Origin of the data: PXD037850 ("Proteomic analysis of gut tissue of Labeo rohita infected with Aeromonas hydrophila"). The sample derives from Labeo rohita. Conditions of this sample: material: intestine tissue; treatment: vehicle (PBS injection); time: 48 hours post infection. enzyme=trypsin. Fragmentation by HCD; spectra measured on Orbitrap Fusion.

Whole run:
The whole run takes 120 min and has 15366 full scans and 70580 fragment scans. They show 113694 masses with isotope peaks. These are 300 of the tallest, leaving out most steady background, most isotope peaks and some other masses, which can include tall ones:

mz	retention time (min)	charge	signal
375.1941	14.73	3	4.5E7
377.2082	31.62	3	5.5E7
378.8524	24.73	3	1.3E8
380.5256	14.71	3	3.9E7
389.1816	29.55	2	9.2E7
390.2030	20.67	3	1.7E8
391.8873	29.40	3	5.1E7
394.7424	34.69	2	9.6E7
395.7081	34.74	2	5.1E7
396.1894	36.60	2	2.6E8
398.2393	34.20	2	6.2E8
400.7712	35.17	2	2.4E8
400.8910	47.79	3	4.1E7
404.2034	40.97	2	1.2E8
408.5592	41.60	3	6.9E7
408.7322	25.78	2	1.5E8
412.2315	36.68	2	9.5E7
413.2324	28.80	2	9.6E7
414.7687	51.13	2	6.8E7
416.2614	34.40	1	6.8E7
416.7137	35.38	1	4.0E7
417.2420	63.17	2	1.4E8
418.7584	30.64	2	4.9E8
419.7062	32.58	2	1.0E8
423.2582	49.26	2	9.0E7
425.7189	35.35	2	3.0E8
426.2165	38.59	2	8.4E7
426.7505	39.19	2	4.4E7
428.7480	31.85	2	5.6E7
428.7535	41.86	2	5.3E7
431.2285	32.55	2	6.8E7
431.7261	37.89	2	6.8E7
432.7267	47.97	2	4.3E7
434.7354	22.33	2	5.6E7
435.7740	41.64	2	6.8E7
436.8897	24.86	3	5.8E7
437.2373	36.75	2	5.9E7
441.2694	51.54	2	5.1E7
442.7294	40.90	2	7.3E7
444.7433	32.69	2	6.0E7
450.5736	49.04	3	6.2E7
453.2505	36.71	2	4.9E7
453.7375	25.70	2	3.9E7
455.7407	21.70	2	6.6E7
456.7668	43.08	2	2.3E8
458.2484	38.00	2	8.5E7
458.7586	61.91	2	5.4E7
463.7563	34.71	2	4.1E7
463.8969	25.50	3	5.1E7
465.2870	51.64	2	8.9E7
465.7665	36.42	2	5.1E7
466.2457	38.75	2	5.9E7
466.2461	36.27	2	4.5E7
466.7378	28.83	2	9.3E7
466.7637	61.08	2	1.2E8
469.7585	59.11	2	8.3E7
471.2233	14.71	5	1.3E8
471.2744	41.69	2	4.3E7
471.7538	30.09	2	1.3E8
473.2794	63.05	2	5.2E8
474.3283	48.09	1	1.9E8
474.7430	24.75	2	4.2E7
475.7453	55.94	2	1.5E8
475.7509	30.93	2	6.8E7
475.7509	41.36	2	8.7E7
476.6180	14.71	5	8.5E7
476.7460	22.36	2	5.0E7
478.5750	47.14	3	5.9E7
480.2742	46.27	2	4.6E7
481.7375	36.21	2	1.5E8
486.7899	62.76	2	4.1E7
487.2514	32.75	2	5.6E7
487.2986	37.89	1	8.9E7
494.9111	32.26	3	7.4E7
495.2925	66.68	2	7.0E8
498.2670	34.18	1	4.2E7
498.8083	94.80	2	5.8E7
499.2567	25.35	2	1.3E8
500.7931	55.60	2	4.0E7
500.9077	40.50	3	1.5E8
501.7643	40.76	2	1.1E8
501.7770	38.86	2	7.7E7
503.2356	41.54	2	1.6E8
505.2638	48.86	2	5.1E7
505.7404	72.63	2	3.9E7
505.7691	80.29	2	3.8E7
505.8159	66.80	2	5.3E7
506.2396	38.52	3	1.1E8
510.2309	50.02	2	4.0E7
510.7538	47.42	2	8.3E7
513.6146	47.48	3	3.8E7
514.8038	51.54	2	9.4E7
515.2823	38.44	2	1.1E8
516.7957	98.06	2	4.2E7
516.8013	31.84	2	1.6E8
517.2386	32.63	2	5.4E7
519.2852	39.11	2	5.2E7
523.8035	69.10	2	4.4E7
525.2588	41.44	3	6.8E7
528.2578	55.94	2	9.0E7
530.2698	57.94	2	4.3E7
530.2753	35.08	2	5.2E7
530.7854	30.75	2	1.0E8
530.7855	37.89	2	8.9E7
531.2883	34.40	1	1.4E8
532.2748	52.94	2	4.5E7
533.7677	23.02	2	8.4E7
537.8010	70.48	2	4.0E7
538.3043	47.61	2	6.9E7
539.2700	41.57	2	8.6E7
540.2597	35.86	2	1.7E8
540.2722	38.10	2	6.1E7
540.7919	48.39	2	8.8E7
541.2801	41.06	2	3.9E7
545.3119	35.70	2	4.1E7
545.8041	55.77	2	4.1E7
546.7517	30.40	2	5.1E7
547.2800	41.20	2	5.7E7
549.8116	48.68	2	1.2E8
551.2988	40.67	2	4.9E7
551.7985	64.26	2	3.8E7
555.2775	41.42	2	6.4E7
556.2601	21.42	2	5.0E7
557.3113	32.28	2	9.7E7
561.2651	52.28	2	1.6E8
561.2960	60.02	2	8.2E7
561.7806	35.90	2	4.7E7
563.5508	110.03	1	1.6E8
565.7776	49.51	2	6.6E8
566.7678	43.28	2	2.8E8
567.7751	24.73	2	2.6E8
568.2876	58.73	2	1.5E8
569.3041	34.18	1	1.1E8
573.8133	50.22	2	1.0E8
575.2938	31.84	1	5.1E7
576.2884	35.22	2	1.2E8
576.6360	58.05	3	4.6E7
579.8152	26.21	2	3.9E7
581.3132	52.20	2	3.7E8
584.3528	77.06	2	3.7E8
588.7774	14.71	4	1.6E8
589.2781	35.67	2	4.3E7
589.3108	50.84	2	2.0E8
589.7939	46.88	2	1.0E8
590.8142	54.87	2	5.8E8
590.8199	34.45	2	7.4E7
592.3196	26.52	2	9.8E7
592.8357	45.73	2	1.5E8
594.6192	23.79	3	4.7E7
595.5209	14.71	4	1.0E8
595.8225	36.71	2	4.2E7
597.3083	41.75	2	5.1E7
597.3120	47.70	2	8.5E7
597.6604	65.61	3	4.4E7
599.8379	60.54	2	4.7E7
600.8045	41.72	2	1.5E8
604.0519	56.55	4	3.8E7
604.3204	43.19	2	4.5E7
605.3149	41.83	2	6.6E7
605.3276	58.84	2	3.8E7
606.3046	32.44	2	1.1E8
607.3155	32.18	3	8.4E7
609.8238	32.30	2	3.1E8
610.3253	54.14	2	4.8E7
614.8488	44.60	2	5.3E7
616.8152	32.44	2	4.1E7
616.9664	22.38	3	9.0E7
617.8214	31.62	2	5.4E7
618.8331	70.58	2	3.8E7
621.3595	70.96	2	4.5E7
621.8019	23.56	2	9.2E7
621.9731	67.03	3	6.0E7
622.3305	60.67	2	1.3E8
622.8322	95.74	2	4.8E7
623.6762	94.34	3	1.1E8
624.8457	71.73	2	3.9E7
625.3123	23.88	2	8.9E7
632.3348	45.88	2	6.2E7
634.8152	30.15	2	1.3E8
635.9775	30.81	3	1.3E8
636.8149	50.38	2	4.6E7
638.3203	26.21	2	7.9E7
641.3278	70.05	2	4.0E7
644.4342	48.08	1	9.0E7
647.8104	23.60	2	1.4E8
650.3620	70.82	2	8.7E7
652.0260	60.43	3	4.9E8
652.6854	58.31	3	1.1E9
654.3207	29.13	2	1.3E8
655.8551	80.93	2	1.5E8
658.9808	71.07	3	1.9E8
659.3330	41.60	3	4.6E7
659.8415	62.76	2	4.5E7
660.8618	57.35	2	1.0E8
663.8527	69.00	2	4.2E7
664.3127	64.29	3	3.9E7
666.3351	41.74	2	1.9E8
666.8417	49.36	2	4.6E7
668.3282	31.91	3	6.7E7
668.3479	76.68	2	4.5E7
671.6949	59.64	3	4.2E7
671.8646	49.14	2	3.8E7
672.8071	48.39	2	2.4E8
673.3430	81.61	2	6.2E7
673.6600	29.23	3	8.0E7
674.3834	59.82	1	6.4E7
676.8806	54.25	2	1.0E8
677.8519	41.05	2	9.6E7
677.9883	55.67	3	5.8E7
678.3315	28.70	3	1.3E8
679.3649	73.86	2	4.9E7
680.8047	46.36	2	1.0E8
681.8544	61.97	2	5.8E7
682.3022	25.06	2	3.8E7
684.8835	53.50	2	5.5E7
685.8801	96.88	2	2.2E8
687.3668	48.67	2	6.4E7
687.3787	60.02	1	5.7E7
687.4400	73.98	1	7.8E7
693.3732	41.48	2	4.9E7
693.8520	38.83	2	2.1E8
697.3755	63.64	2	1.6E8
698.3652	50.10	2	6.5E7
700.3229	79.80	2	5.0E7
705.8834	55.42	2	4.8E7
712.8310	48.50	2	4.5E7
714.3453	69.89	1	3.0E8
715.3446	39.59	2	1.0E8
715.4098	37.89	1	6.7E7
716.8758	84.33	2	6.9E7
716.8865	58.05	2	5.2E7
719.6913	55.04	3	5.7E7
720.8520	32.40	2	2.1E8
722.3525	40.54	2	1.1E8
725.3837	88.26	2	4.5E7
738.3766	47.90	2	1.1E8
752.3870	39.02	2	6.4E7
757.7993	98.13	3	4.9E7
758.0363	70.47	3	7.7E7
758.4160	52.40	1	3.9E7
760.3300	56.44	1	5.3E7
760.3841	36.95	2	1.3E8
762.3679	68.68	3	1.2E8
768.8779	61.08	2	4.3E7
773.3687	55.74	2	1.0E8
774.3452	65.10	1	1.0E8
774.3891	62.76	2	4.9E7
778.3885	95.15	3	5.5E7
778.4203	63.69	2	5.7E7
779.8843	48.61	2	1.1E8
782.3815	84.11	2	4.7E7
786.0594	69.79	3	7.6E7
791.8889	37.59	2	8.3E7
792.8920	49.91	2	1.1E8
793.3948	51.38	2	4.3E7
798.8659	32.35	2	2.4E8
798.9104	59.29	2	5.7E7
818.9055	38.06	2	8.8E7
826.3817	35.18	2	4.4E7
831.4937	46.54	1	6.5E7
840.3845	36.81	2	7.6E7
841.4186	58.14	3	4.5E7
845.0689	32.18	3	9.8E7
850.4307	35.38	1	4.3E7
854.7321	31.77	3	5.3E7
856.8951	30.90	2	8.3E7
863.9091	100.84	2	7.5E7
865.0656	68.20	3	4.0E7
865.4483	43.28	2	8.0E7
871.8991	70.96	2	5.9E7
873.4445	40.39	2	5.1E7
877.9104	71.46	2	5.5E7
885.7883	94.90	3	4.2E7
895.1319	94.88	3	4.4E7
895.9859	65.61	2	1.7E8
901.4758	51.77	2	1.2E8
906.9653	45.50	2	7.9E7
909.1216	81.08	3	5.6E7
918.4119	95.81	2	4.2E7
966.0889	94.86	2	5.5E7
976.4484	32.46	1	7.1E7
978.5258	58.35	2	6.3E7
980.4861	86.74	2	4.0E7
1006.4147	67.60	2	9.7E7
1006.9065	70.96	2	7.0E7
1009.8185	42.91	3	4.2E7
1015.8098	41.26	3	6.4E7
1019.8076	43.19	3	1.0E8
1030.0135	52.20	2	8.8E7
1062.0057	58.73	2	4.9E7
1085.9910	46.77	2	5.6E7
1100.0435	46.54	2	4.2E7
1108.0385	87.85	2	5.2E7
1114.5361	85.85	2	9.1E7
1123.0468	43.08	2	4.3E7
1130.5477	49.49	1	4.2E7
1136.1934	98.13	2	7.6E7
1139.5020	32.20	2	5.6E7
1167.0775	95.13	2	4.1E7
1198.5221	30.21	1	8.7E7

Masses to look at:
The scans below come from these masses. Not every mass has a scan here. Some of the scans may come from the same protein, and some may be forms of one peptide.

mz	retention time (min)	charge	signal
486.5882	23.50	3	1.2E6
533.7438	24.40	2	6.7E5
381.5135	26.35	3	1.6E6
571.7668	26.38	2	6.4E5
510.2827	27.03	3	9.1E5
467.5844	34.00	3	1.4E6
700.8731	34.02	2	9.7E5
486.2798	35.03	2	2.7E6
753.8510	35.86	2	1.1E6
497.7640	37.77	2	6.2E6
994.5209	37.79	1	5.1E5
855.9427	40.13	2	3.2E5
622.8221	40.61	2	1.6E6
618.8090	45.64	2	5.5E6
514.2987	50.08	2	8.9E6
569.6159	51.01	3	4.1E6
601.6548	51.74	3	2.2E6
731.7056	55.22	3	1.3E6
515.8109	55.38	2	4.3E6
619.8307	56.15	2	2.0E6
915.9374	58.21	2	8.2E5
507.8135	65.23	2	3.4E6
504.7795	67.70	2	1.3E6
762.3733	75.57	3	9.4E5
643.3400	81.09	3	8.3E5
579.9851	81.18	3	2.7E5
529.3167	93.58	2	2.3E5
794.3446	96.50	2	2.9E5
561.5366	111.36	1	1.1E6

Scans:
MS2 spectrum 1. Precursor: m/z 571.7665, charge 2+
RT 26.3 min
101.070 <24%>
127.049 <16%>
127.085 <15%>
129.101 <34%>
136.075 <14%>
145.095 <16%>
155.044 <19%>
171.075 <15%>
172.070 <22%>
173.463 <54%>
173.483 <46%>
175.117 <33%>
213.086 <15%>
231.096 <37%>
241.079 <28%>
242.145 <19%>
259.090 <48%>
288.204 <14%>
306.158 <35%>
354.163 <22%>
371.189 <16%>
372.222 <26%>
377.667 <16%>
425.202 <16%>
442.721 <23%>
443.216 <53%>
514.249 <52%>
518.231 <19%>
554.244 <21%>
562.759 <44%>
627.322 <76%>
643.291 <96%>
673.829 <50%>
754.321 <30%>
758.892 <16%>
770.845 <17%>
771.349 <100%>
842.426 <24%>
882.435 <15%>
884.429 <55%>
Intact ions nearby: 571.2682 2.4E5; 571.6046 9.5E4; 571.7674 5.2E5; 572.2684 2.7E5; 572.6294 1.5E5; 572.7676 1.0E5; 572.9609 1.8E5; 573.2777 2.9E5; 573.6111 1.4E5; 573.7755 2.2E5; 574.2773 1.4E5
Peak identities:
175.117: y1 +R
306.158: y2 +M
443.216: y3 +H
514.249: y4 +A
643.291: y5 +E
771.349: y6 +Q
884.429: y7 +L
442.721: y7 2+
259.090: b2 +EE
425.202: y3-H2O
754.321: y6-NH3
377.667: y6-NH3 2+
241.079: b2-H2O
354.163: b3-H2O
231.096: a2
562.759: p-H2O 2+
242.145: int(LQ)
371.189: int(ELQ)
101.070: immonium Q
Proposed sequence: EELQEAHMR
P(correct): 0.99
Close rivals: nothing close
From: Lamin-B2 (ROHU_007021, A0A498MLY2)

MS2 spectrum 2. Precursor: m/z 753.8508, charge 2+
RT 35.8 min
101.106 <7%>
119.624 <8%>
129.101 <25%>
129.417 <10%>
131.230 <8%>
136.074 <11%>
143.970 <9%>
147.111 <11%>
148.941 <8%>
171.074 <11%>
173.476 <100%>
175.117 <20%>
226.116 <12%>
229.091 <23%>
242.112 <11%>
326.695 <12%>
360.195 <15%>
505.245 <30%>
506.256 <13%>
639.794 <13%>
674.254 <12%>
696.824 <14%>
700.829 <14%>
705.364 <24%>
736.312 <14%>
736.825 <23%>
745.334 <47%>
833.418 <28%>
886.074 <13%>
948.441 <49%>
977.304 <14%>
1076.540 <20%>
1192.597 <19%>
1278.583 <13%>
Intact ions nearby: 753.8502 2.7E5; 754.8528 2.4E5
Peak identities:
175.117: y1 +R
505.245: y4 +GSW
705.364: y6 +SL
833.418: y7 +Q
948.441: y8 +D
1076.540: y9 +K
1278.583: y11 +SD
639.794: y11 2+
696.824: y12 2+ +N
229.091: b2 +NN
674.254: b6
745.334: p-NH3 2+
101.106: immonium K
Proposed sequence: NNSDKDQSLGSWR
P(correct): 0.99
Close rivals: nothing close
From: Lamin-B2 (ROHU_007021, A0A498MLY2)

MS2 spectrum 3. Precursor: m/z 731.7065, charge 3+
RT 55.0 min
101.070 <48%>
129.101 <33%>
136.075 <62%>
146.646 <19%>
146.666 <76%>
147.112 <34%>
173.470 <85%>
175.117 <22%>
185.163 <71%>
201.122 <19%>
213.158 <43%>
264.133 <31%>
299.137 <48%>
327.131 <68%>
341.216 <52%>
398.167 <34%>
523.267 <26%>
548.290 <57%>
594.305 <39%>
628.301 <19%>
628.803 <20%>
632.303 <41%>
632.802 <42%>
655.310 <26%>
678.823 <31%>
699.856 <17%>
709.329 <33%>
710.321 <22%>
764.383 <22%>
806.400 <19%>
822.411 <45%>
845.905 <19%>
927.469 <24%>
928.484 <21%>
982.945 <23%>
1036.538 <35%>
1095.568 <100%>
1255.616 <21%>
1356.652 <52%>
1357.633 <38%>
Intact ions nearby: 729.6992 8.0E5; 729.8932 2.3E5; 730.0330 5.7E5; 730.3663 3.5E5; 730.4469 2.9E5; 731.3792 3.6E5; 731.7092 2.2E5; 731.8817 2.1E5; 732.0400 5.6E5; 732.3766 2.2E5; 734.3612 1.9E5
Peak identities:
147.112: y1 +K
1095.568: y10
548.290: y10 2+
628.301: y11 2+ +C[Carbamidomethyl]
1356.652: y12 +T
678.823: y12 2+
213.158: b2 +VL
341.216: b3 +Q
129.101: y1-H2O
185.163: a2
398.167: int(YYA)
101.070: immonium Q
136.075: immonium Y
628.803: y11 2+ isotope
Proposed sequence: VLQYYAVTC[Carbamidomethyl]PASEHVQTVK
P(correct): 0.90
Close rivals: nothing close
From: Unconventional myosin-Ic (H4Q32_013197, A0ABQ8M132)

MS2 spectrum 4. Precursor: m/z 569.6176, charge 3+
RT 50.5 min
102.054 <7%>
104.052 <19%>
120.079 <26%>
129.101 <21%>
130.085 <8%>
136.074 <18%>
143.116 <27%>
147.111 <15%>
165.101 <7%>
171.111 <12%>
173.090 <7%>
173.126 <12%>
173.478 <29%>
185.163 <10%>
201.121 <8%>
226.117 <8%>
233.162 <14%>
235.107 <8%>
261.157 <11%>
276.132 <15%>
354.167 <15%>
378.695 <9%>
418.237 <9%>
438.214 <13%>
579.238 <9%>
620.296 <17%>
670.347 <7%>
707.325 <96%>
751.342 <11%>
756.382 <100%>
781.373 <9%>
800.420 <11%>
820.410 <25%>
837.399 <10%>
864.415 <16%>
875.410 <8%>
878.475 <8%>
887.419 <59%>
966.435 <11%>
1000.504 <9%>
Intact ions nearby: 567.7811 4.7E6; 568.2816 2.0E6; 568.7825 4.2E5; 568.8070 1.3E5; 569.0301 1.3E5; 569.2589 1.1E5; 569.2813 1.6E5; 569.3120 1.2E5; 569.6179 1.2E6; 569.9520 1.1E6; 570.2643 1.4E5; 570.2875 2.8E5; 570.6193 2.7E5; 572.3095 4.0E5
Peak identities:
147.111: y1 +K
418.237: y3 +RD
620.296: y5 +SD
707.325: y6 +S
354.167: y6 2+
820.410: y7 +L
756.382: b6
378.695: b6 2+
887.419: b7 +M
1000.504: b8 +L
129.101: y1-H2O
130.085: y1-NH3
173.126: int(LS-CO)
201.121: int(LS)
102.054: immonium E
104.052: immonium M
Proposed sequence: IRELEDMLSSDRDK
P(correct): 0.90
Close rivals: nothing close
From: Lamin-B2 (ROHU_007021, A0A498MLY2)

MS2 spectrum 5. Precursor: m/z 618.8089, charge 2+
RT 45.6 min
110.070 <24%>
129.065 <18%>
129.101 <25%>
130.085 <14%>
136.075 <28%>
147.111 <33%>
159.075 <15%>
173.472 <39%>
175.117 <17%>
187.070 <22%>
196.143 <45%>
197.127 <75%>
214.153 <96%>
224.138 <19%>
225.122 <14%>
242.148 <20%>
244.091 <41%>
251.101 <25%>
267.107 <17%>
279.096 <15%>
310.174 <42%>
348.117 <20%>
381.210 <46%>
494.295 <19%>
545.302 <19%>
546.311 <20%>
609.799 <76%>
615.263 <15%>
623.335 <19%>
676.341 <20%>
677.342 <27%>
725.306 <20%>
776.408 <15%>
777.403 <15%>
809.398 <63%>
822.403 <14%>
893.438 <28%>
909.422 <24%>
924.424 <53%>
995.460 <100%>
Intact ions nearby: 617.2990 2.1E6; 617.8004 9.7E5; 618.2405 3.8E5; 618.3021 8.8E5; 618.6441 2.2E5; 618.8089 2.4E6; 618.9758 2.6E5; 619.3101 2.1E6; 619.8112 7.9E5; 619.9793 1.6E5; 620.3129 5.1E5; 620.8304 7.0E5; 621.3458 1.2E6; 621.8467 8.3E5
Peak identities:
147.111: y1 +K
310.174: y2 +Y
381.210: y3 +A
494.295: y4 +I
623.335: y5 +E
809.398: y7 +GE
924.424: y8 +D
995.460: y9 +A
242.148: b2 +QI
129.101: y1-H2O
130.085: y1-NH3
224.138: b2-H2O
225.122: b2-NH3
725.306: b7-H2O
909.422: b9-H2O
214.153: a2
609.799: p-H2O 2+
159.075: int(AD-CO)
187.070: int(AD)
244.091: int(ADG)
136.075: immonium Y
Proposed sequence: QIADGEEIAYK
P(correct): 0.99
Close rivals: nothing close
From: Lamin-B2 (ROHU_007021, A0A498MLY2)

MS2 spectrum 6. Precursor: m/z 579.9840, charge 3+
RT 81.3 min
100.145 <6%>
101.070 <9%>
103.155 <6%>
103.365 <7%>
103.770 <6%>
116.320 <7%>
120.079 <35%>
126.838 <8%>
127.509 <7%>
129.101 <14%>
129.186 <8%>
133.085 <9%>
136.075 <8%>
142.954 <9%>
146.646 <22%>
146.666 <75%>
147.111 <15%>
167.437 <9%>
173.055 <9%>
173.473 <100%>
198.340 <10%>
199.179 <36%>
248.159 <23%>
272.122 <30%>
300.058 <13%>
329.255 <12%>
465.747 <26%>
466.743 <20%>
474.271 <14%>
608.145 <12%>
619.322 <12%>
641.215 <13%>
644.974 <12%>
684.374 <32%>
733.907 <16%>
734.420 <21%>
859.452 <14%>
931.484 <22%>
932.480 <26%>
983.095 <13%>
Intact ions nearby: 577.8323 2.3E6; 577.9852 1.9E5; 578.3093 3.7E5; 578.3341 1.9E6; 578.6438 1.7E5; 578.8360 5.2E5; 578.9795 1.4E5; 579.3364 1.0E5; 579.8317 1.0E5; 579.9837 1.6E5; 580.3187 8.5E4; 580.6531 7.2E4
Peak identities:
147.111: y1 +K
248.159: y2 +T
684.374: y12 2+
733.907: y13 2+ +V
173.055: b2 +GD
272.122: b3 +V
129.101: y1-H2O
619.322: y11-NH3 2+
101.070: immonium Q
Proposed sequence: GDVVLQSEHVIEALTK
P(correct): 0.90
Close rivals: nothing close
From: a variant or close relative of Unconventional myosin-Ic (H4Q32_013197, A0ABQ8M132)

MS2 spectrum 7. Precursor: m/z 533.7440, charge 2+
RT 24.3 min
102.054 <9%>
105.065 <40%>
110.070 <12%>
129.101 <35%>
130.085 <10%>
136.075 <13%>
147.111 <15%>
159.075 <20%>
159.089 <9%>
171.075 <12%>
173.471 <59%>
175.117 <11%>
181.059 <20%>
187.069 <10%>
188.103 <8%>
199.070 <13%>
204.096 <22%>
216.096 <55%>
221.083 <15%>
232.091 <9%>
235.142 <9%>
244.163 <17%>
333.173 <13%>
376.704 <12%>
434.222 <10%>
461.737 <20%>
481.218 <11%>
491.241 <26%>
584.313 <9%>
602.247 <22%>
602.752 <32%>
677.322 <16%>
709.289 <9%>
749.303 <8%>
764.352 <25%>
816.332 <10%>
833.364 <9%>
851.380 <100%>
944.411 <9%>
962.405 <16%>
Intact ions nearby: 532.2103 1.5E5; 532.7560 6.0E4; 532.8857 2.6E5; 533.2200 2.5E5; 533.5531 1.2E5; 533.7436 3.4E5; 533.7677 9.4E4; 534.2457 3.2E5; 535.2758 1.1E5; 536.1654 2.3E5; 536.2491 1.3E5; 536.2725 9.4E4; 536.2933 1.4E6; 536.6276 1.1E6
Peak identities:
147.111: y1 +K
333.173: y3 +GE
434.222: y4 +T
491.241: y5 +G
677.322: y6 +W
764.352: y7 +S
851.380: y8 +S
216.096: b2 +SQ
129.101: y1-H2O
130.085: y1-NH3
833.364: y8-H2O
962.405: y9-NH3
481.218: y9-H2O 2+
199.070: b2-NH3
188.103: a2
159.075: int(GT)
187.069: int(GE)
102.054: immonium E
159.089: immonium W
Proposed sequence: SQSSWGTGEK
P(correct): 0.99
Close rivals: nothing close
From: Lamin-B2 (ROHU_007021, A0A498MLY2)

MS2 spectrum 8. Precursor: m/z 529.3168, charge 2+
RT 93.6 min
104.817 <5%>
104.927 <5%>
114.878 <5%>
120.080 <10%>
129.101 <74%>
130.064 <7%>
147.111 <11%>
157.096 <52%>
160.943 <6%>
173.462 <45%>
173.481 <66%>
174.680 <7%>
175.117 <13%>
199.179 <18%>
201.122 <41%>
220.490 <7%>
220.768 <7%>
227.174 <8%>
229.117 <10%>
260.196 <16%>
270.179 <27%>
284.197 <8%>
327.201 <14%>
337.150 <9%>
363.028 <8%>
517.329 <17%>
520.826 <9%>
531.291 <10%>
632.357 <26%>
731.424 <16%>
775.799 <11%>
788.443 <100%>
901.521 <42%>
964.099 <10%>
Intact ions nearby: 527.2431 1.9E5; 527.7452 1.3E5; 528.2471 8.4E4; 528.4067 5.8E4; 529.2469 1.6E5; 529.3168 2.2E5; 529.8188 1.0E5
Peak identities:
147.111: y1 +K
260.196: y2 +L
517.329: y5 +GTV
632.357: y6 +D
731.424: y7 +V
788.443: y8 +G
901.521: y9 +L
157.096: b1 +[Carbamyl]-L
270.179: b2 +L
327.201: b3 +G
129.101: a1
201.122: int(TV)
Proposed sequence: [Carbamyl]-LLGVDGTVLK
P(correct): 0.90
Close rivals: nothing close
From: Unconventional myosin-Ic (H4Q32_013197, A0ABQ8M132)

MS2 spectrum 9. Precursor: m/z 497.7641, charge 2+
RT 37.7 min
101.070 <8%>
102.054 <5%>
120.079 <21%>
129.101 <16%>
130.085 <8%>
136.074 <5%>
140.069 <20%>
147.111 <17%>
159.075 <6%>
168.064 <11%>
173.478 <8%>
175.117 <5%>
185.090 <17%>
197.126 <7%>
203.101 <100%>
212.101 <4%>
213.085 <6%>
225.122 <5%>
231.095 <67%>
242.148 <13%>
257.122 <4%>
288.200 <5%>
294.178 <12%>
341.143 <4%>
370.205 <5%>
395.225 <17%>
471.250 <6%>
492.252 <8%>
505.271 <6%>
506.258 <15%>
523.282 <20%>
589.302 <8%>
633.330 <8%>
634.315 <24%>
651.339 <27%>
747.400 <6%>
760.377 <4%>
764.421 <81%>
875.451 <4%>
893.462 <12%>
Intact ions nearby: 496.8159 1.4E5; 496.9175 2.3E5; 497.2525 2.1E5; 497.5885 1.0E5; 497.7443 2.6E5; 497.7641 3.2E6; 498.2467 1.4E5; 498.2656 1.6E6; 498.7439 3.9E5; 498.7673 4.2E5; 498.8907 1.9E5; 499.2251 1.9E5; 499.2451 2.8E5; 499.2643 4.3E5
Peak identities:
147.111: y1 +K
294.178: y2 +F
395.225: y3 +T
523.282: y4 +Q
651.339: y5 +Q
764.421: y6 +L
893.462: y7 +E
231.095: b2 +TE
129.101: y1-H2O
130.085: y1-NH3
505.271: y4-H2O
506.258: y4-NH3
633.330: y5-H2O
634.315: y5-NH3
747.400: y6-NH3
875.451: y7-H2O
213.085: b2-H2O
203.101: a2
242.148: int(LQ)
257.122: int(QQ)
370.205: int(LQQ)
471.250: int(LQQT)
101.070: immonium Q
102.054: immonium E
120.079: immonium F
Proposed sequence: TELQQTFK
P(correct): 0.99
Close rivals: nothing close
From: Lamin-B2 (ROHU_007021, A0A498MLY2)

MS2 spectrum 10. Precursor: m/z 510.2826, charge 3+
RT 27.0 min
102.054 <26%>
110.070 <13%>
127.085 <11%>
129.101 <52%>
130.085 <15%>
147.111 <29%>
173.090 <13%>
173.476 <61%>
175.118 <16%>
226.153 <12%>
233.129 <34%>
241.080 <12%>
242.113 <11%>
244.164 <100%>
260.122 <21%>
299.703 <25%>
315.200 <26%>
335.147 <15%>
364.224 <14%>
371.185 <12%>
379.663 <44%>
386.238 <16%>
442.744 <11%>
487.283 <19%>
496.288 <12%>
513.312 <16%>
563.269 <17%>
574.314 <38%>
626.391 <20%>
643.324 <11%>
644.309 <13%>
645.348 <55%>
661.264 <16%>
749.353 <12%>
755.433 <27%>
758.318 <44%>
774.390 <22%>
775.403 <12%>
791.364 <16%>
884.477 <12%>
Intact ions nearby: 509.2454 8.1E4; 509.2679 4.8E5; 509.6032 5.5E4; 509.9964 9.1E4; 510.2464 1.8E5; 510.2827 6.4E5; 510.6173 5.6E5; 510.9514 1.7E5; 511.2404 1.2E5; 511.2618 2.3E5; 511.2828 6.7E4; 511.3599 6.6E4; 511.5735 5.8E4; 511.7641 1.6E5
Peak identities:
147.111: y1 +K
244.164: y2 +P
315.200: y3 +A
386.238: y4 +A
487.283: y5 +T
574.314: y6 +S
645.348: y7 +A
774.390: y8 +E
513.312: b4
626.391: b5 +L
755.433: b6 +E
884.477: b7 +E
442.744: b7 2+
129.101: y1-H2O
130.085: y1-NH3
226.153: y2-H2O
496.288: b4-NH3
173.090: int(TA)
242.113: int(AST-H2O)
260.122: int(AST)
102.054: immonium E
Proposed sequence: KRVELEEASTAAPK
P(correct): 0.99
Close rivals: nothing close
From: Lamin-B2 (ROHU_007021, A0A498MLY2)

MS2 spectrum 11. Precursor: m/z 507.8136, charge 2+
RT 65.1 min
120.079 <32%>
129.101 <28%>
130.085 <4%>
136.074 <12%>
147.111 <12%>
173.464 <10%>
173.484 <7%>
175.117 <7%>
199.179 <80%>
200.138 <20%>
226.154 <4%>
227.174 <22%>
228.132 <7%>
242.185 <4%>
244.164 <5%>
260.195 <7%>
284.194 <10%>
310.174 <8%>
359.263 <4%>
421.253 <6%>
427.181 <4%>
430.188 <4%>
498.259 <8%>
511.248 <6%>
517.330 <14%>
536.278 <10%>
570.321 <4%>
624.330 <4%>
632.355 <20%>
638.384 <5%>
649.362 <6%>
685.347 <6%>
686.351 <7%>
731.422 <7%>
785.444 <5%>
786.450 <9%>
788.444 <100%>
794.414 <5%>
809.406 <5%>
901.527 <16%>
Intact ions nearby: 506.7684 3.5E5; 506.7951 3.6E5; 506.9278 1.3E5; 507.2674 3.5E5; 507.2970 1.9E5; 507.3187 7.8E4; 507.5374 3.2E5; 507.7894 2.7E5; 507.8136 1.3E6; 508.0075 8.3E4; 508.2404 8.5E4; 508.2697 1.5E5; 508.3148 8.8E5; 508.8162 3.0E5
Against scan 8, the neutral mass is about 43.01 Da lighter. Shared peaks include that scan's y1, y2, y5, y6, y7, y8 and y9. Moved by the same mass: that scan's b2 to 227.174, b3 to 284.194.
Peak identities:
147.111: y1 +K
260.195: y2 +L
359.263: y3 +V
517.330: y5 +GT
632.355: y6 +D
731.422: y7 +V
788.444: y8 +G
901.527: y9 +L
227.174: b2 +LL
284.194: b3 +G
129.101: y1-H2O
130.085: y1-NH3
242.185: y2-H2O
199.179: a2
Proposed sequence: LLGVDGTVLK
P(correct): 0.99
Close rivals: nothing close
From: Unconventional myosin-Ic (H4Q32_013197, A0ABQ8M132)

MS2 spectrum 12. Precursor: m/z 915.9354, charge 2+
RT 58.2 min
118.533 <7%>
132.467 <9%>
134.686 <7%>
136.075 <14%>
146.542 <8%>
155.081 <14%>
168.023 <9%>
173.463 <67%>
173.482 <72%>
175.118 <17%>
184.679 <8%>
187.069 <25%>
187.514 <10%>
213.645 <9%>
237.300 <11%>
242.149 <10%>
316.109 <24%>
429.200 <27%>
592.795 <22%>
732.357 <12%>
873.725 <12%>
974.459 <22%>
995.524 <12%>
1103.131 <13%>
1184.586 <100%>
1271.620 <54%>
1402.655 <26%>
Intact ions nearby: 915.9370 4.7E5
Peak identities:
175.118: y1 +R
732.357: y7
974.459: y9 +NQ
1184.586: y11 +PL
592.795: y11 2+
1271.620: y12 +S
1402.655: y13 +M
187.069: b2 +GE
316.109: b3 +E
429.200: b4 +L
Proposed sequence: GEELMSPLNQEQAASAR
P(correct): 0.99
Close rivals: nothing close
From: Unconventional myosin-Ic (H4Q32_013197, A0ABQ8M132)

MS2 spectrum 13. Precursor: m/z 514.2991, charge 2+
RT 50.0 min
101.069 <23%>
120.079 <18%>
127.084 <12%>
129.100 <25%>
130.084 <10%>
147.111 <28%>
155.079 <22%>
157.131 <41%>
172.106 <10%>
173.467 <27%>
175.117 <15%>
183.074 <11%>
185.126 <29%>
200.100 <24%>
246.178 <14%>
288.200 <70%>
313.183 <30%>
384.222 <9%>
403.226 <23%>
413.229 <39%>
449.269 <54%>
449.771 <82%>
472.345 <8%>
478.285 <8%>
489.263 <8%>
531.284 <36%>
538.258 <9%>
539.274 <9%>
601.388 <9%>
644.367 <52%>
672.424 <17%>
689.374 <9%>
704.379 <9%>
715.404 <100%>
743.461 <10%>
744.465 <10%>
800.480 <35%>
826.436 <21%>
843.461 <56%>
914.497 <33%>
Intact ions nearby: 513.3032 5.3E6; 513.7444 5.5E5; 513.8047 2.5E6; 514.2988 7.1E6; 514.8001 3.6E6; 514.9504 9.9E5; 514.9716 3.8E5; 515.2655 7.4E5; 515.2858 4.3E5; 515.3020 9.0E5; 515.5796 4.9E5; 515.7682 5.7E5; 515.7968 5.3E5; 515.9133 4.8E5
Peak identities:
175.117: y1 +R
288.200: y2 +L
403.226: y3 +D
531.284: y4 +Q
644.367: y5 +L
715.404: y6 +A
843.461: y7 +Q
914.497: y8 +A
185.126: b2 +LA
313.183: b3 +Q
384.222: b4 +A
826.436: y7-NH3
413.229: y7-H2O 2+
157.131: a2
172.106: int(AQ-CO)
200.100: int(AQ)
101.069: immonium Q
Proposed sequence: LAQALQDLR
P(correct): 0.99
Close rivals: nothing close
From: Lamin-B2 (ROHU_007021, A0A498MLY2)
Another precursor seems to contribute: AGPGAAELIVK [z=2] - y1 147.111, y2 246.178, y4 472.345, y5 601.388, y6 672.424, y7 743.461, y8 800.480

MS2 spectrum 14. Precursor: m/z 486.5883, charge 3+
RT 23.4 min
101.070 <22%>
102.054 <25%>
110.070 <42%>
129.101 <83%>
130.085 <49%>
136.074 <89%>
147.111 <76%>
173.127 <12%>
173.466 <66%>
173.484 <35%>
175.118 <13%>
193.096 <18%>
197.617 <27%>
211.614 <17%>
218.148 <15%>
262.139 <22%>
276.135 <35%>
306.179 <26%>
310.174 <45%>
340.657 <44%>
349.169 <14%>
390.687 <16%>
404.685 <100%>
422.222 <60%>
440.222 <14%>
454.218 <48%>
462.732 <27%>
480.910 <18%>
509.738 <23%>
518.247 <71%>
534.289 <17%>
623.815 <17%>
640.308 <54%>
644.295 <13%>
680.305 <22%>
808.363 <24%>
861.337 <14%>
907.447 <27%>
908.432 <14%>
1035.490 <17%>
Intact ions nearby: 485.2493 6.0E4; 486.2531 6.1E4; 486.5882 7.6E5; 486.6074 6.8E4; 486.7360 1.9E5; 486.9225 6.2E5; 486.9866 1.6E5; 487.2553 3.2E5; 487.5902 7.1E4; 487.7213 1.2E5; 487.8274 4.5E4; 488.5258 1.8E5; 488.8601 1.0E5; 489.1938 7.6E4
Peak identities:
147.111: y1 +K
310.174: y2 +Y
422.222: b3 +RQH
211.614: b3 2+
276.135: b4 2+ +E
680.305: b5 +E
340.657: b5 2+
808.363: b6 +Q
404.685: b6 2+
454.218: b7 2+ +V
1035.490: b8 +Q
518.247: b8 2+
129.101: y1-H2O
130.085: y1-NH3
534.289: y4-NH3
509.738: b8-NH3 2+
480.910: p-NH3 3+
101.070: immonium Q
102.054: immonium E
110.070: immonium H
136.074: immonium Y
Proposed sequence: RQHEEQVQIYK
P(correct): 0.99
Close rivals: nothing close
From: Lamin-B2 (ROHU_007021, A0A498MLY2)

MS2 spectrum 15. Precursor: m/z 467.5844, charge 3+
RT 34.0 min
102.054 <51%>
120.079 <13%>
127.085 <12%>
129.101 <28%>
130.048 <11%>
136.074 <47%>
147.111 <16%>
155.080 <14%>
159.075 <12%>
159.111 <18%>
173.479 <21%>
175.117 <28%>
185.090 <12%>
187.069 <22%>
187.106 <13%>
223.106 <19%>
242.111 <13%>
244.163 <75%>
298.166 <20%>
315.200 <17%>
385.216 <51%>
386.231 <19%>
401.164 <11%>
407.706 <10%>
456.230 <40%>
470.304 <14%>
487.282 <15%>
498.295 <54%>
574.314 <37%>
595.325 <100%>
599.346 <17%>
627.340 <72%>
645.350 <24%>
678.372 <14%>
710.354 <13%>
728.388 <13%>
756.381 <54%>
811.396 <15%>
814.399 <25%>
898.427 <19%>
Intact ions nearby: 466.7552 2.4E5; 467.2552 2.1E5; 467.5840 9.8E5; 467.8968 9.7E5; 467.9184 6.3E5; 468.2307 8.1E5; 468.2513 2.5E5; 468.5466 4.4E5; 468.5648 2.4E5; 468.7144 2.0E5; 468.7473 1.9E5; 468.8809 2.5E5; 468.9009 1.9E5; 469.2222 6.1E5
Against scan 10, the neutral mass is about 128.09 Da lighter. The peaks in common include that scan's y1, y2, y3, y4, y5, y6 and y7. Moved by the same mass: that scan's b4 to 385.216 (b3 here), b5 to 498.295 (b4 here), b6 to 627.340 (b5 here), b7 to 756.381 (b6 here).
Peak identities:
147.111: y1 +K
244.163: y2 +P
315.200: y3 +A
386.231: y4 +A
487.282: y5 +T
574.314: y6 +S
645.350: y7 +A
385.216: b3 +RVE
498.295: b4 +L
627.340: b5 +E
756.381: b6 +E
129.101: y1-H2O
120.079: b2-NH3 2+
470.304: a4
599.346: a5
728.388: a6
102.054: immonium E
Proposed sequence: RVELEEASTAAPK
P(correct): 0.99
Close rivals: nothing close
From: Lamin-B2 (ROHU_007021, A0A498MLY2)
Another precursor seems to contribute: VSYGPSTDPSVHR [z=3] - y1 175.117, b2 187.106, y5 595.325, y6 710.354, y7 811.396, y8 898.427

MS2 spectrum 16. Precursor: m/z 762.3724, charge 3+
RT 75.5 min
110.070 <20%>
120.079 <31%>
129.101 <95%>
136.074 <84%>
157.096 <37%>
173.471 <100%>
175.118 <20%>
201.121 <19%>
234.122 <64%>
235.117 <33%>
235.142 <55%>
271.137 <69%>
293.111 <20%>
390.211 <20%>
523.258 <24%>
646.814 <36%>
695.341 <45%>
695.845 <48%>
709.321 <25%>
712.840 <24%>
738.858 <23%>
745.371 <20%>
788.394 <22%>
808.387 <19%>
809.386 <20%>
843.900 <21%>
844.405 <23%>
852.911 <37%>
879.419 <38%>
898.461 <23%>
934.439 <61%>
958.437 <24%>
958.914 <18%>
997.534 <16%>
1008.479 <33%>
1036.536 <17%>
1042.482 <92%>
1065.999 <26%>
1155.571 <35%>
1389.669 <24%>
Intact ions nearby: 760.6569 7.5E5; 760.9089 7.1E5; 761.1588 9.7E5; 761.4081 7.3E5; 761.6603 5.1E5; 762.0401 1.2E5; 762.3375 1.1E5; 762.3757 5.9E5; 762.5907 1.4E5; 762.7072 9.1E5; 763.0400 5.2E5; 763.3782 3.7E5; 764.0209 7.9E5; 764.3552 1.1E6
Peak identities:
175.118: y1 +R
523.258: y4 +NAY
709.321: y6 +AD
808.387: y7 +V
879.419: y8 +A
1042.482: y9 +Y
1155.571: y10 +I
646.814: y11 2+ +H
1389.669: y12 +P
695.341: y12 2+
738.858: y13 2+ +S
788.394: y14 2+ +V
852.911: y15 2+ +E
934.439: y16 2+ +Y
157.096: b2 +GV
271.137: b3 +N
809.386: b7
843.900: y15-H2O 2+
844.405: y15-NH3 2+
129.101: a2
235.117: int(PH)
293.111: int(YE)
110.070: immonium H
120.079: immonium F
136.074: immonium Y
695.845: y12 2+ isotope
Proposed sequence: GVNFYEVSPHIYAVADNAYR
P(correct): 0.99
Close rivals: nothing close
From: Unconventional myosin-Ic (H4Q32_013197, A0ABQ8M132)

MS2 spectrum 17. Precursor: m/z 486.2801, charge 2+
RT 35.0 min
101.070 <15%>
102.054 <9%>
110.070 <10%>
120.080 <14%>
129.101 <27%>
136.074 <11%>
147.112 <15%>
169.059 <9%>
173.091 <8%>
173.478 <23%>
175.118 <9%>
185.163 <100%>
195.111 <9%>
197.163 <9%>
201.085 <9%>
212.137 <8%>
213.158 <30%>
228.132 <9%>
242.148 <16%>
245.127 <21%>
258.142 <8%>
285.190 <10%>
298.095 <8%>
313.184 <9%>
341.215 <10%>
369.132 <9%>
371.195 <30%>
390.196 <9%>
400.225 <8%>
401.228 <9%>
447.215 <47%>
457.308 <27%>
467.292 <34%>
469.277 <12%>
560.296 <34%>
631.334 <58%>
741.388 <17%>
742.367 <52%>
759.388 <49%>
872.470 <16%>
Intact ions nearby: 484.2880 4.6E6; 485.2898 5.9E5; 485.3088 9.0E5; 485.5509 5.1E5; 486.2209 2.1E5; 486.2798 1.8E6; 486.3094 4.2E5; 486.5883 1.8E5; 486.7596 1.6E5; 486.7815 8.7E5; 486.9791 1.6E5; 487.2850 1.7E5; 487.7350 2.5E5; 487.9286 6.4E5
Peak identities:
147.112: y1 +K
390.196: y3 +NE
447.215: y4 +G
560.296: y5 +L
631.334: y6 +A
759.388: y7 +Q
872.470: y8 +L
213.158: b2 +VL
341.215: b3 +Q
129.101: y1-H2O
258.142: y2-H2O
741.388: y7-H2O
742.367: y7-NH3
371.195: y7-H2O 2+
185.163: a2
242.148: int(LQ)
313.184: int(LQA)
101.070: immonium Q
102.054: immonium E
Proposed sequence: VLQALGNEK
P(correct): 0.99
Close rivals: nothing close
From: Unconventional myosin-Ic (H4Q32_013197, A0ABQ8M132)

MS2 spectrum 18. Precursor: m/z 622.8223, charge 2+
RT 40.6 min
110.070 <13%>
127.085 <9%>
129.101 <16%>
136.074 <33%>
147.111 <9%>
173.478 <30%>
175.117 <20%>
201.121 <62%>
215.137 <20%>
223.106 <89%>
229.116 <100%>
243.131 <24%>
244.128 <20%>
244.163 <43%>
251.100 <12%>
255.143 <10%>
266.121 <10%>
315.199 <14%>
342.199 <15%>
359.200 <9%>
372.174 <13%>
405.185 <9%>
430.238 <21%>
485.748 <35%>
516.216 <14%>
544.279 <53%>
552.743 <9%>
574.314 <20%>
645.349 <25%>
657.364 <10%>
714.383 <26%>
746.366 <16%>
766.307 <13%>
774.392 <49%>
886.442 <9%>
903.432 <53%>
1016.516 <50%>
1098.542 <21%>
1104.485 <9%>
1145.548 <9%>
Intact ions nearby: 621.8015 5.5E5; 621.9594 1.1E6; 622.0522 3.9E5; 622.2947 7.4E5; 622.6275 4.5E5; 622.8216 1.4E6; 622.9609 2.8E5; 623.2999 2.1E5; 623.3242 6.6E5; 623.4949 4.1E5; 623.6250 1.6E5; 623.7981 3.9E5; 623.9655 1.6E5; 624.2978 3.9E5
Compared with scan 15, this peptide measures about 156.10 Da lighter. The peaks in common include scan 15's y1, y2, y3, y6 and y7. Moved by the same mass: that scan's b3 to 229.116 (b2 here), b4 to 342.199 (b3 here).
Peak identities:
147.111: y1 +K
244.163: y2 +P
315.199: y3 +A
574.314: y6 +STA
645.349: y7 +A
774.392: y8 +E
903.432: y9 +E
1016.516: y10 +L
1145.548: y11 +E
229.116: b2 +VE
342.199: b3 +L
129.101: y1-H2O
201.121: a2
215.137: int(EL-CO)
243.131: int(EL)
244.128: int(TAA)
372.174: int(ELE)
Proposed sequence: VELEEASTAAPK
P(correct): 0.99
Close rivals: nothing close
From: Lamin-B2 (ROHU_007021, A0A498MLY2)
Another precursor seems to contribute: SYYSHQPDATGLNASPR [z=3] - y1 175.117, b2 251.100, y3 359.200, y4 430.238, y5 544.279, y6 657.364, y7 714.383, b6 766.307, y11 1098.542

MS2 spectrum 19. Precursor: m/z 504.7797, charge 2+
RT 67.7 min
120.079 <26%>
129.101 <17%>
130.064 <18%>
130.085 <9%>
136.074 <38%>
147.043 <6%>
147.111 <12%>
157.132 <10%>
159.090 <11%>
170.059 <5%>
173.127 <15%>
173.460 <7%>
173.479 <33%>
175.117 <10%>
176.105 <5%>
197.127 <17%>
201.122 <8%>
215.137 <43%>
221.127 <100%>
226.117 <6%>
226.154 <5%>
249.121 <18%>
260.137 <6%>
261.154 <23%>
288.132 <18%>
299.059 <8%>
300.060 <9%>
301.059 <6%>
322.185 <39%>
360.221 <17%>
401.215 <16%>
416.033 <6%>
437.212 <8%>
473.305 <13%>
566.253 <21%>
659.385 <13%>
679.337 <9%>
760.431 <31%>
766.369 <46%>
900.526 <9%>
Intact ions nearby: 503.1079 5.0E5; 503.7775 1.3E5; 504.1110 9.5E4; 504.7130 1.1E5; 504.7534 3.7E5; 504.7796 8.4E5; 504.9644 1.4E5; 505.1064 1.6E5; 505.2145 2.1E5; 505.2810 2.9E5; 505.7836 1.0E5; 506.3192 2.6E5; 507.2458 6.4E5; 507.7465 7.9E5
Peak identities:
147.111: y1 +K
261.154: y2 +N
360.221: y3 +V
473.305: y4 +L
659.385: y5 +W
760.431: y6 +T
249.121: b2 +TF
129.101: y1-H2O
130.085: y1-NH3
221.127: a2
401.215: int(TWL)
120.079: immonium F
159.090: immonium W
Proposed sequence: TFTWLVNK
P(correct): 0.99
Close rivals: nothing close
From: Unconventional myosin-Ic (H4Q32_013197, A0ABQ8M132)
Another precursor seems to contribute: EISLEDFR [z=2] - y1 175.117, y2 322.185, y3 437.212, y4 566.253, y5 679.337, y6 766.369

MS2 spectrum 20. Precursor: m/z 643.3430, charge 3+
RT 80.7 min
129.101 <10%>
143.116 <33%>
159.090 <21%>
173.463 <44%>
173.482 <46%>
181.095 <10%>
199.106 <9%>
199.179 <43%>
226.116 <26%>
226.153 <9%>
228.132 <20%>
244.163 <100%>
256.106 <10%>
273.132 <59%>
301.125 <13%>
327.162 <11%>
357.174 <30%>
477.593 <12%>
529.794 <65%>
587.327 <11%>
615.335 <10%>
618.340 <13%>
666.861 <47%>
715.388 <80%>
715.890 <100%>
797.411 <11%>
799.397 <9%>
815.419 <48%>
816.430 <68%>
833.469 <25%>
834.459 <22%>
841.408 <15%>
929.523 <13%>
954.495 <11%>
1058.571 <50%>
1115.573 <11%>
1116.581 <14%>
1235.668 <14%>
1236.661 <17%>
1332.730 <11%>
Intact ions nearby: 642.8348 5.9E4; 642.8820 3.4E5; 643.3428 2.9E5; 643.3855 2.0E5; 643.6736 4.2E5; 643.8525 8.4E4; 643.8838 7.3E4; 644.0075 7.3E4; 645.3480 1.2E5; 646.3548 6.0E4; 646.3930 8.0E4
Peak identities:
841.408: y7
954.495: y8 +I
1235.668: y11 +PAL
618.340: y11 2+
1332.730: y12 +P
666.861: y12 2+
715.388: y13 2+ +P
301.125: b2 +NW
273.132: a2
159.090: immonium W
715.890: y13 2+ isotope
1236.661: y11 isotope
Proposed sequence: NWPTPPPALIEASEHLR
P(correct): 0.90
Close rivals: nothing close
From: Unconventional myosin-Ic (H4Q32_013197, A0ABQ8M132)

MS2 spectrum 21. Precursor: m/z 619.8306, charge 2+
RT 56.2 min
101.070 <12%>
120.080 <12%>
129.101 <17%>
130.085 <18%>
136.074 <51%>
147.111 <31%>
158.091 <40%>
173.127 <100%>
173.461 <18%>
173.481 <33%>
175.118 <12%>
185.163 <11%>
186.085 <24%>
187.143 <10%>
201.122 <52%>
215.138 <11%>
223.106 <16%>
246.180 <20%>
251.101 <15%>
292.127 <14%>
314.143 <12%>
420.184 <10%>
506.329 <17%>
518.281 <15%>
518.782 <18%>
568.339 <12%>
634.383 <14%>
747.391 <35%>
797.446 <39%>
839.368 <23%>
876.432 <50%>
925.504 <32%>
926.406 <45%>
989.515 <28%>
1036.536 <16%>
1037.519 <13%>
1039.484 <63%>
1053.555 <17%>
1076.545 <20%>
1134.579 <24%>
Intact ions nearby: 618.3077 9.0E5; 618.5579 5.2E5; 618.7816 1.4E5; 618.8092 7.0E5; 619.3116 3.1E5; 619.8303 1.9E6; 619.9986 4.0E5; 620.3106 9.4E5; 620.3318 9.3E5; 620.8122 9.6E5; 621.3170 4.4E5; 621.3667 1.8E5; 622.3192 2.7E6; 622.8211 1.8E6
Peak identities:
147.111: y1 +K
246.180: y2 +V
506.329: y4 +FL
634.383: y5 +Q
797.446: y6 +Y
925.504: y7 +Q
1053.555: y8 +Q
186.085: b2 +NA
314.143: b3 +Q
129.101: y1-H2O
130.085: y1-NH3
1036.536: y8-NH3
158.091: a2
420.184: int(QQY)
101.070: immonium Q
120.080: immonium F
136.074: immonium Y
Proposed sequence: NAQQYQFLVK
P(correct): 0.99
Close rivals: nothing close
From: Unconventional myosin-Ic (H4Q32_013197, A0ABQ8M132)
Another precursor seems to contribute: YSLEESSVGLR [z=2] - y1 175.118, b2 251.101, y7 747.391, y8 876.432, y9 989.515, y10 1076.545

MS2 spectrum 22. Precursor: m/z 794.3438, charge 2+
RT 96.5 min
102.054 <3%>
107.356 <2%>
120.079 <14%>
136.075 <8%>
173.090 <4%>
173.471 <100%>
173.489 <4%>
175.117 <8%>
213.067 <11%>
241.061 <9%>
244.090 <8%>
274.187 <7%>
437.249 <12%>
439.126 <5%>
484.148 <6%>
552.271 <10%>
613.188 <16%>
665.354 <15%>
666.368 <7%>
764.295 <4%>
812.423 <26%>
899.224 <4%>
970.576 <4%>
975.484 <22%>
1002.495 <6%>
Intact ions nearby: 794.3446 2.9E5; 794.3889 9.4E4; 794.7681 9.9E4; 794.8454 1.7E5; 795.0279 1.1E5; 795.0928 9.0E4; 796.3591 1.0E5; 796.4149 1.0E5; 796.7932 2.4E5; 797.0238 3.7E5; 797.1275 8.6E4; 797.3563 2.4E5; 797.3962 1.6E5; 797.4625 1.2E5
Peak identities:
175.117: y1 +R
274.187: y2 +V
437.249: y3 +Y
552.271: y4 +D
665.354: y5 +L
812.423: y6 +F
975.484: y7 +Y
241.061: b2 +C[Pyro-carbamidomethyl]P
484.148: b4 +EN
613.188: b5 +E
213.067: a2
244.090: int(EN)
102.054: immonium E
120.079: immonium F
136.075: immonium Y
Proposed sequence: C[Pyro-carbamidomethyl]PENEYFLDYVR
P(correct): 0.75
Close rivals: anything else [0.25]
From: Unconventional myosin-Ic (H4Q32_013197, A0ABQ8M132), if the peptide is right

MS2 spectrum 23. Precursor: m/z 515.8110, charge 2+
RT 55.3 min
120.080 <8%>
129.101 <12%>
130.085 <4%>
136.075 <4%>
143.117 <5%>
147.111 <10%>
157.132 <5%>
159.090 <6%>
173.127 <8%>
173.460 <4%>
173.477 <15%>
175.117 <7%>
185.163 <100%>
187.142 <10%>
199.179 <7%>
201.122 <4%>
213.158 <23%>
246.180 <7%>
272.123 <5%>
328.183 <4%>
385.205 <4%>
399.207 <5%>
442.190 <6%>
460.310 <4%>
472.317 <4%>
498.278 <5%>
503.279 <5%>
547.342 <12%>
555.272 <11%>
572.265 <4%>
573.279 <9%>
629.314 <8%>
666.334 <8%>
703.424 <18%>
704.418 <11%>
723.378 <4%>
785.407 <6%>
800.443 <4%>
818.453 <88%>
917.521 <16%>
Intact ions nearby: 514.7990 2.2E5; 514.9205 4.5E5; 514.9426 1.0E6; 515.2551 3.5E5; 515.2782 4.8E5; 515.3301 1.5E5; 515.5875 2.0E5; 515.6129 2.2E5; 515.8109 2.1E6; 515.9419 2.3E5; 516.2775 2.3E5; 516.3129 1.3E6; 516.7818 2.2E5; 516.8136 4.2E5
Peak identities:
147.111: y1 +K
246.180: y2 +V
460.310: y4 +TL
547.342: y5 +S
703.424: y7 +GV
818.453: y8 +D
917.521: y9 +V
213.158: b2 +LV
328.183: b3 +D
385.205: b4 +G
129.101: y1-H2O
130.085: y1-NH3
800.443: y8-H2O
185.163: a2
272.123: int(VDG)
Proposed sequence: LVDGVSTLVK
P(correct): 0.99
Close rivals: nothing close
From: a variant or close relative of Unconventional myosin-Ic (H4Q32_013197, A0ABQ8M132)

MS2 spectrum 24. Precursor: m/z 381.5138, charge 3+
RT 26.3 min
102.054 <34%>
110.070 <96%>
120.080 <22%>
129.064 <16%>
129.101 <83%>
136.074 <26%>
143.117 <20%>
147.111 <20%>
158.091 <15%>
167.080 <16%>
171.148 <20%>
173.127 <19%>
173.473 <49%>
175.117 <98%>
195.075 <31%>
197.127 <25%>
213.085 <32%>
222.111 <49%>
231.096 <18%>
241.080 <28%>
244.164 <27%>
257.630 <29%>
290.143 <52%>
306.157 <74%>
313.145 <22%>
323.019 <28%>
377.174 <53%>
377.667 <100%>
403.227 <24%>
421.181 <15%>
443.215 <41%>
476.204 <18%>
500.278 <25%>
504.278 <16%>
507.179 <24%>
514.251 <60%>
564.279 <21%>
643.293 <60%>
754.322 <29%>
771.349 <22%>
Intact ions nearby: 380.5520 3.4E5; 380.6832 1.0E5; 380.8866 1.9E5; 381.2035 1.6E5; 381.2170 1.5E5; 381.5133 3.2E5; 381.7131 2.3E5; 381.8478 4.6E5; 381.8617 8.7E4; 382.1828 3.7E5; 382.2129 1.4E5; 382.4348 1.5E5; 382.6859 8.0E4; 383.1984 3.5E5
The same neutral mass as scan 1, in a different charge state and at about the same time. Shared peaks include that scan's y1, y2, y3, y4, y5 and y6.
Peak identities:
175.117: y1 +R
306.157: y2 +M
443.215: y3 +H
222.111: y3 2+
514.251: y4 +A
257.630: y4 2+
643.293: y5 +E
771.349: y6 +Q
158.091: y1-NH3
313.145: y5-H2O 2+
754.322: y6-NH3
377.174: y6-H2O 2+
377.667: y6-NH3 2+
241.080: b2-H2O
102.054: a1
231.096: a2
110.070: immonium H
Proposed sequence: EELQEAHMR
P(correct): 0.99
Close rivals: nothing close
From: Lamin-B2 (ROHU_007021, A0A498MLY2)

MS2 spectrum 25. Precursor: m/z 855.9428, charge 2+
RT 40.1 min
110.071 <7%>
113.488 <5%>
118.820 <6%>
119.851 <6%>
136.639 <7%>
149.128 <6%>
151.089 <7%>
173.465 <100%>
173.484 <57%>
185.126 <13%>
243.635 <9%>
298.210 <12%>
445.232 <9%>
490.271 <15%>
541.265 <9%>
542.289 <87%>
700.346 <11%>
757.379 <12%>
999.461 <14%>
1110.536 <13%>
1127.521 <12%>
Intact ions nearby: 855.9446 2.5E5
Peak identities:
445.232: y5
542.289: y6 +P
757.379: y9 +SGA
1127.521: y12 +QQN
185.126: b2 +LA
298.210: b3 +L
Proposed sequence: LALSQAQQNSGAPGPSGK
P(correct): 0.90
Close rivals: nothing close
From: Luc7 3 (ROHU_029599, A0A498LY40)

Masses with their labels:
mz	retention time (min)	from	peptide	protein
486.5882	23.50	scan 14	RQHEEQVQIYK	Lamin-B2 (A0A498MLY2)
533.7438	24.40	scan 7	SQSSWGTGEK	Lamin-B2 (A0A498MLY2)
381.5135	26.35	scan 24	EELQEAHMR	Lamin-B2 (A0A498MLY2)
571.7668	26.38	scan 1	EELQEAHMR	Lamin-B2 (A0A498MLY2)
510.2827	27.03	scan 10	KRVELEEASTAAPK	Lamin-B2 (A0A498MLY2)
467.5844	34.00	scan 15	RVELEEASTAAPK	Lamin-B2 (A0A498MLY2)
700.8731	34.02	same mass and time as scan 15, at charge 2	RVELEEASTAAPK	Lamin-B2 (A0A498MLY2)
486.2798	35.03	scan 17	VLQALGNEK	Unconventional myosin-Ic (A0ABQ8M132)
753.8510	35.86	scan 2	NNSDKDQSLGSWR	Lamin-B2 (A0A498MLY2)
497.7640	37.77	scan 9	TELQQTFK	Lamin-B2 (A0A498MLY2)
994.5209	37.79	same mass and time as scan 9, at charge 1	TELQQTFK	Lamin-B2 (A0A498MLY2)
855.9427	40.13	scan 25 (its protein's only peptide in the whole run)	LALSQAQQNSGAPGPSGK	Luc7 3 (A0A498LY40) (rests on one peptide)
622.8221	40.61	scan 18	VELEEASTAAPK	Lamin-B2 (A0A498MLY2)
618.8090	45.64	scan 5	QIADGEEIAYK	Lamin-B2 (A0A498MLY2)
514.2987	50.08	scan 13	LAQALQDLR	Lamin-B2 (A0A498MLY2)
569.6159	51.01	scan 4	IRELEDMLSSDRDK	Lamin-B2 (A0A498MLY2)
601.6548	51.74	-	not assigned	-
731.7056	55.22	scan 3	VLQYYAVTC[Carbamidomethyl]PASEHVQTVK	Unconventional myosin-Ic (A0ABQ8M132)
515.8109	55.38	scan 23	LVDGVSTLVK	a variant or close relative of Unconventional myosin-Ic (A0ABQ8M132)
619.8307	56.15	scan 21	NAQQYQFLVK	Unconventional myosin-Ic (A0ABQ8M132)
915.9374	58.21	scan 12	GEELMSPLNQEQAASAR	Unconventional myosin-Ic (A0ABQ8M132)
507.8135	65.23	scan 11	LLGVDGTVLK	Unconventional myosin-Ic (A0ABQ8M132)
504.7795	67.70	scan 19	TFTWLVNK	Unconventional myosin-Ic (A0ABQ8M132)
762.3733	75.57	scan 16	GVNFYEVSPHIYAVADNAYR	Unconventional myosin-Ic (A0ABQ8M132)
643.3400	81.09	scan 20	NWPTPPPALIEASEHLR	Unconventional myosin-Ic (A0ABQ8M132)
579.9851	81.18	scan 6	GDVVLQSEHVIEALTK	a variant or close relative of Unconventional myosin-Ic (A0ABQ8M132)
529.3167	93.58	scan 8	[Carbamyl]-LLGVDGTVLK	Unconventional myosin-Ic (A0ABQ8M132)
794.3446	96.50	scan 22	C[Pyro-carbamidomethyl]PENEYFLDYVR (uncertain)	Unconventional myosin-Ic (A0ABQ8M132), if the peptide is right
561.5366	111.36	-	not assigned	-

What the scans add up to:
- Scans 1, 2, 4, 5, 7, 9, 10, 13, 14, 15, 18 and 24: 11 peptides of Lamin-B2 (ROHU_007021, A0A498MLY2). These scans cover residues 240-267, 289-297, 319-332, 418-431, 460-472, 476-486 and 520-529 of its 586 residues.
- Scans 3, 6, 8, 11, 12, 16, 17, 19, 20, 21 and 23: 10 peptides of Unconventional myosin-Ic (H4Q32_013197, A0ABQ8M132) or of its close relatives. Scan 22 may belong here too.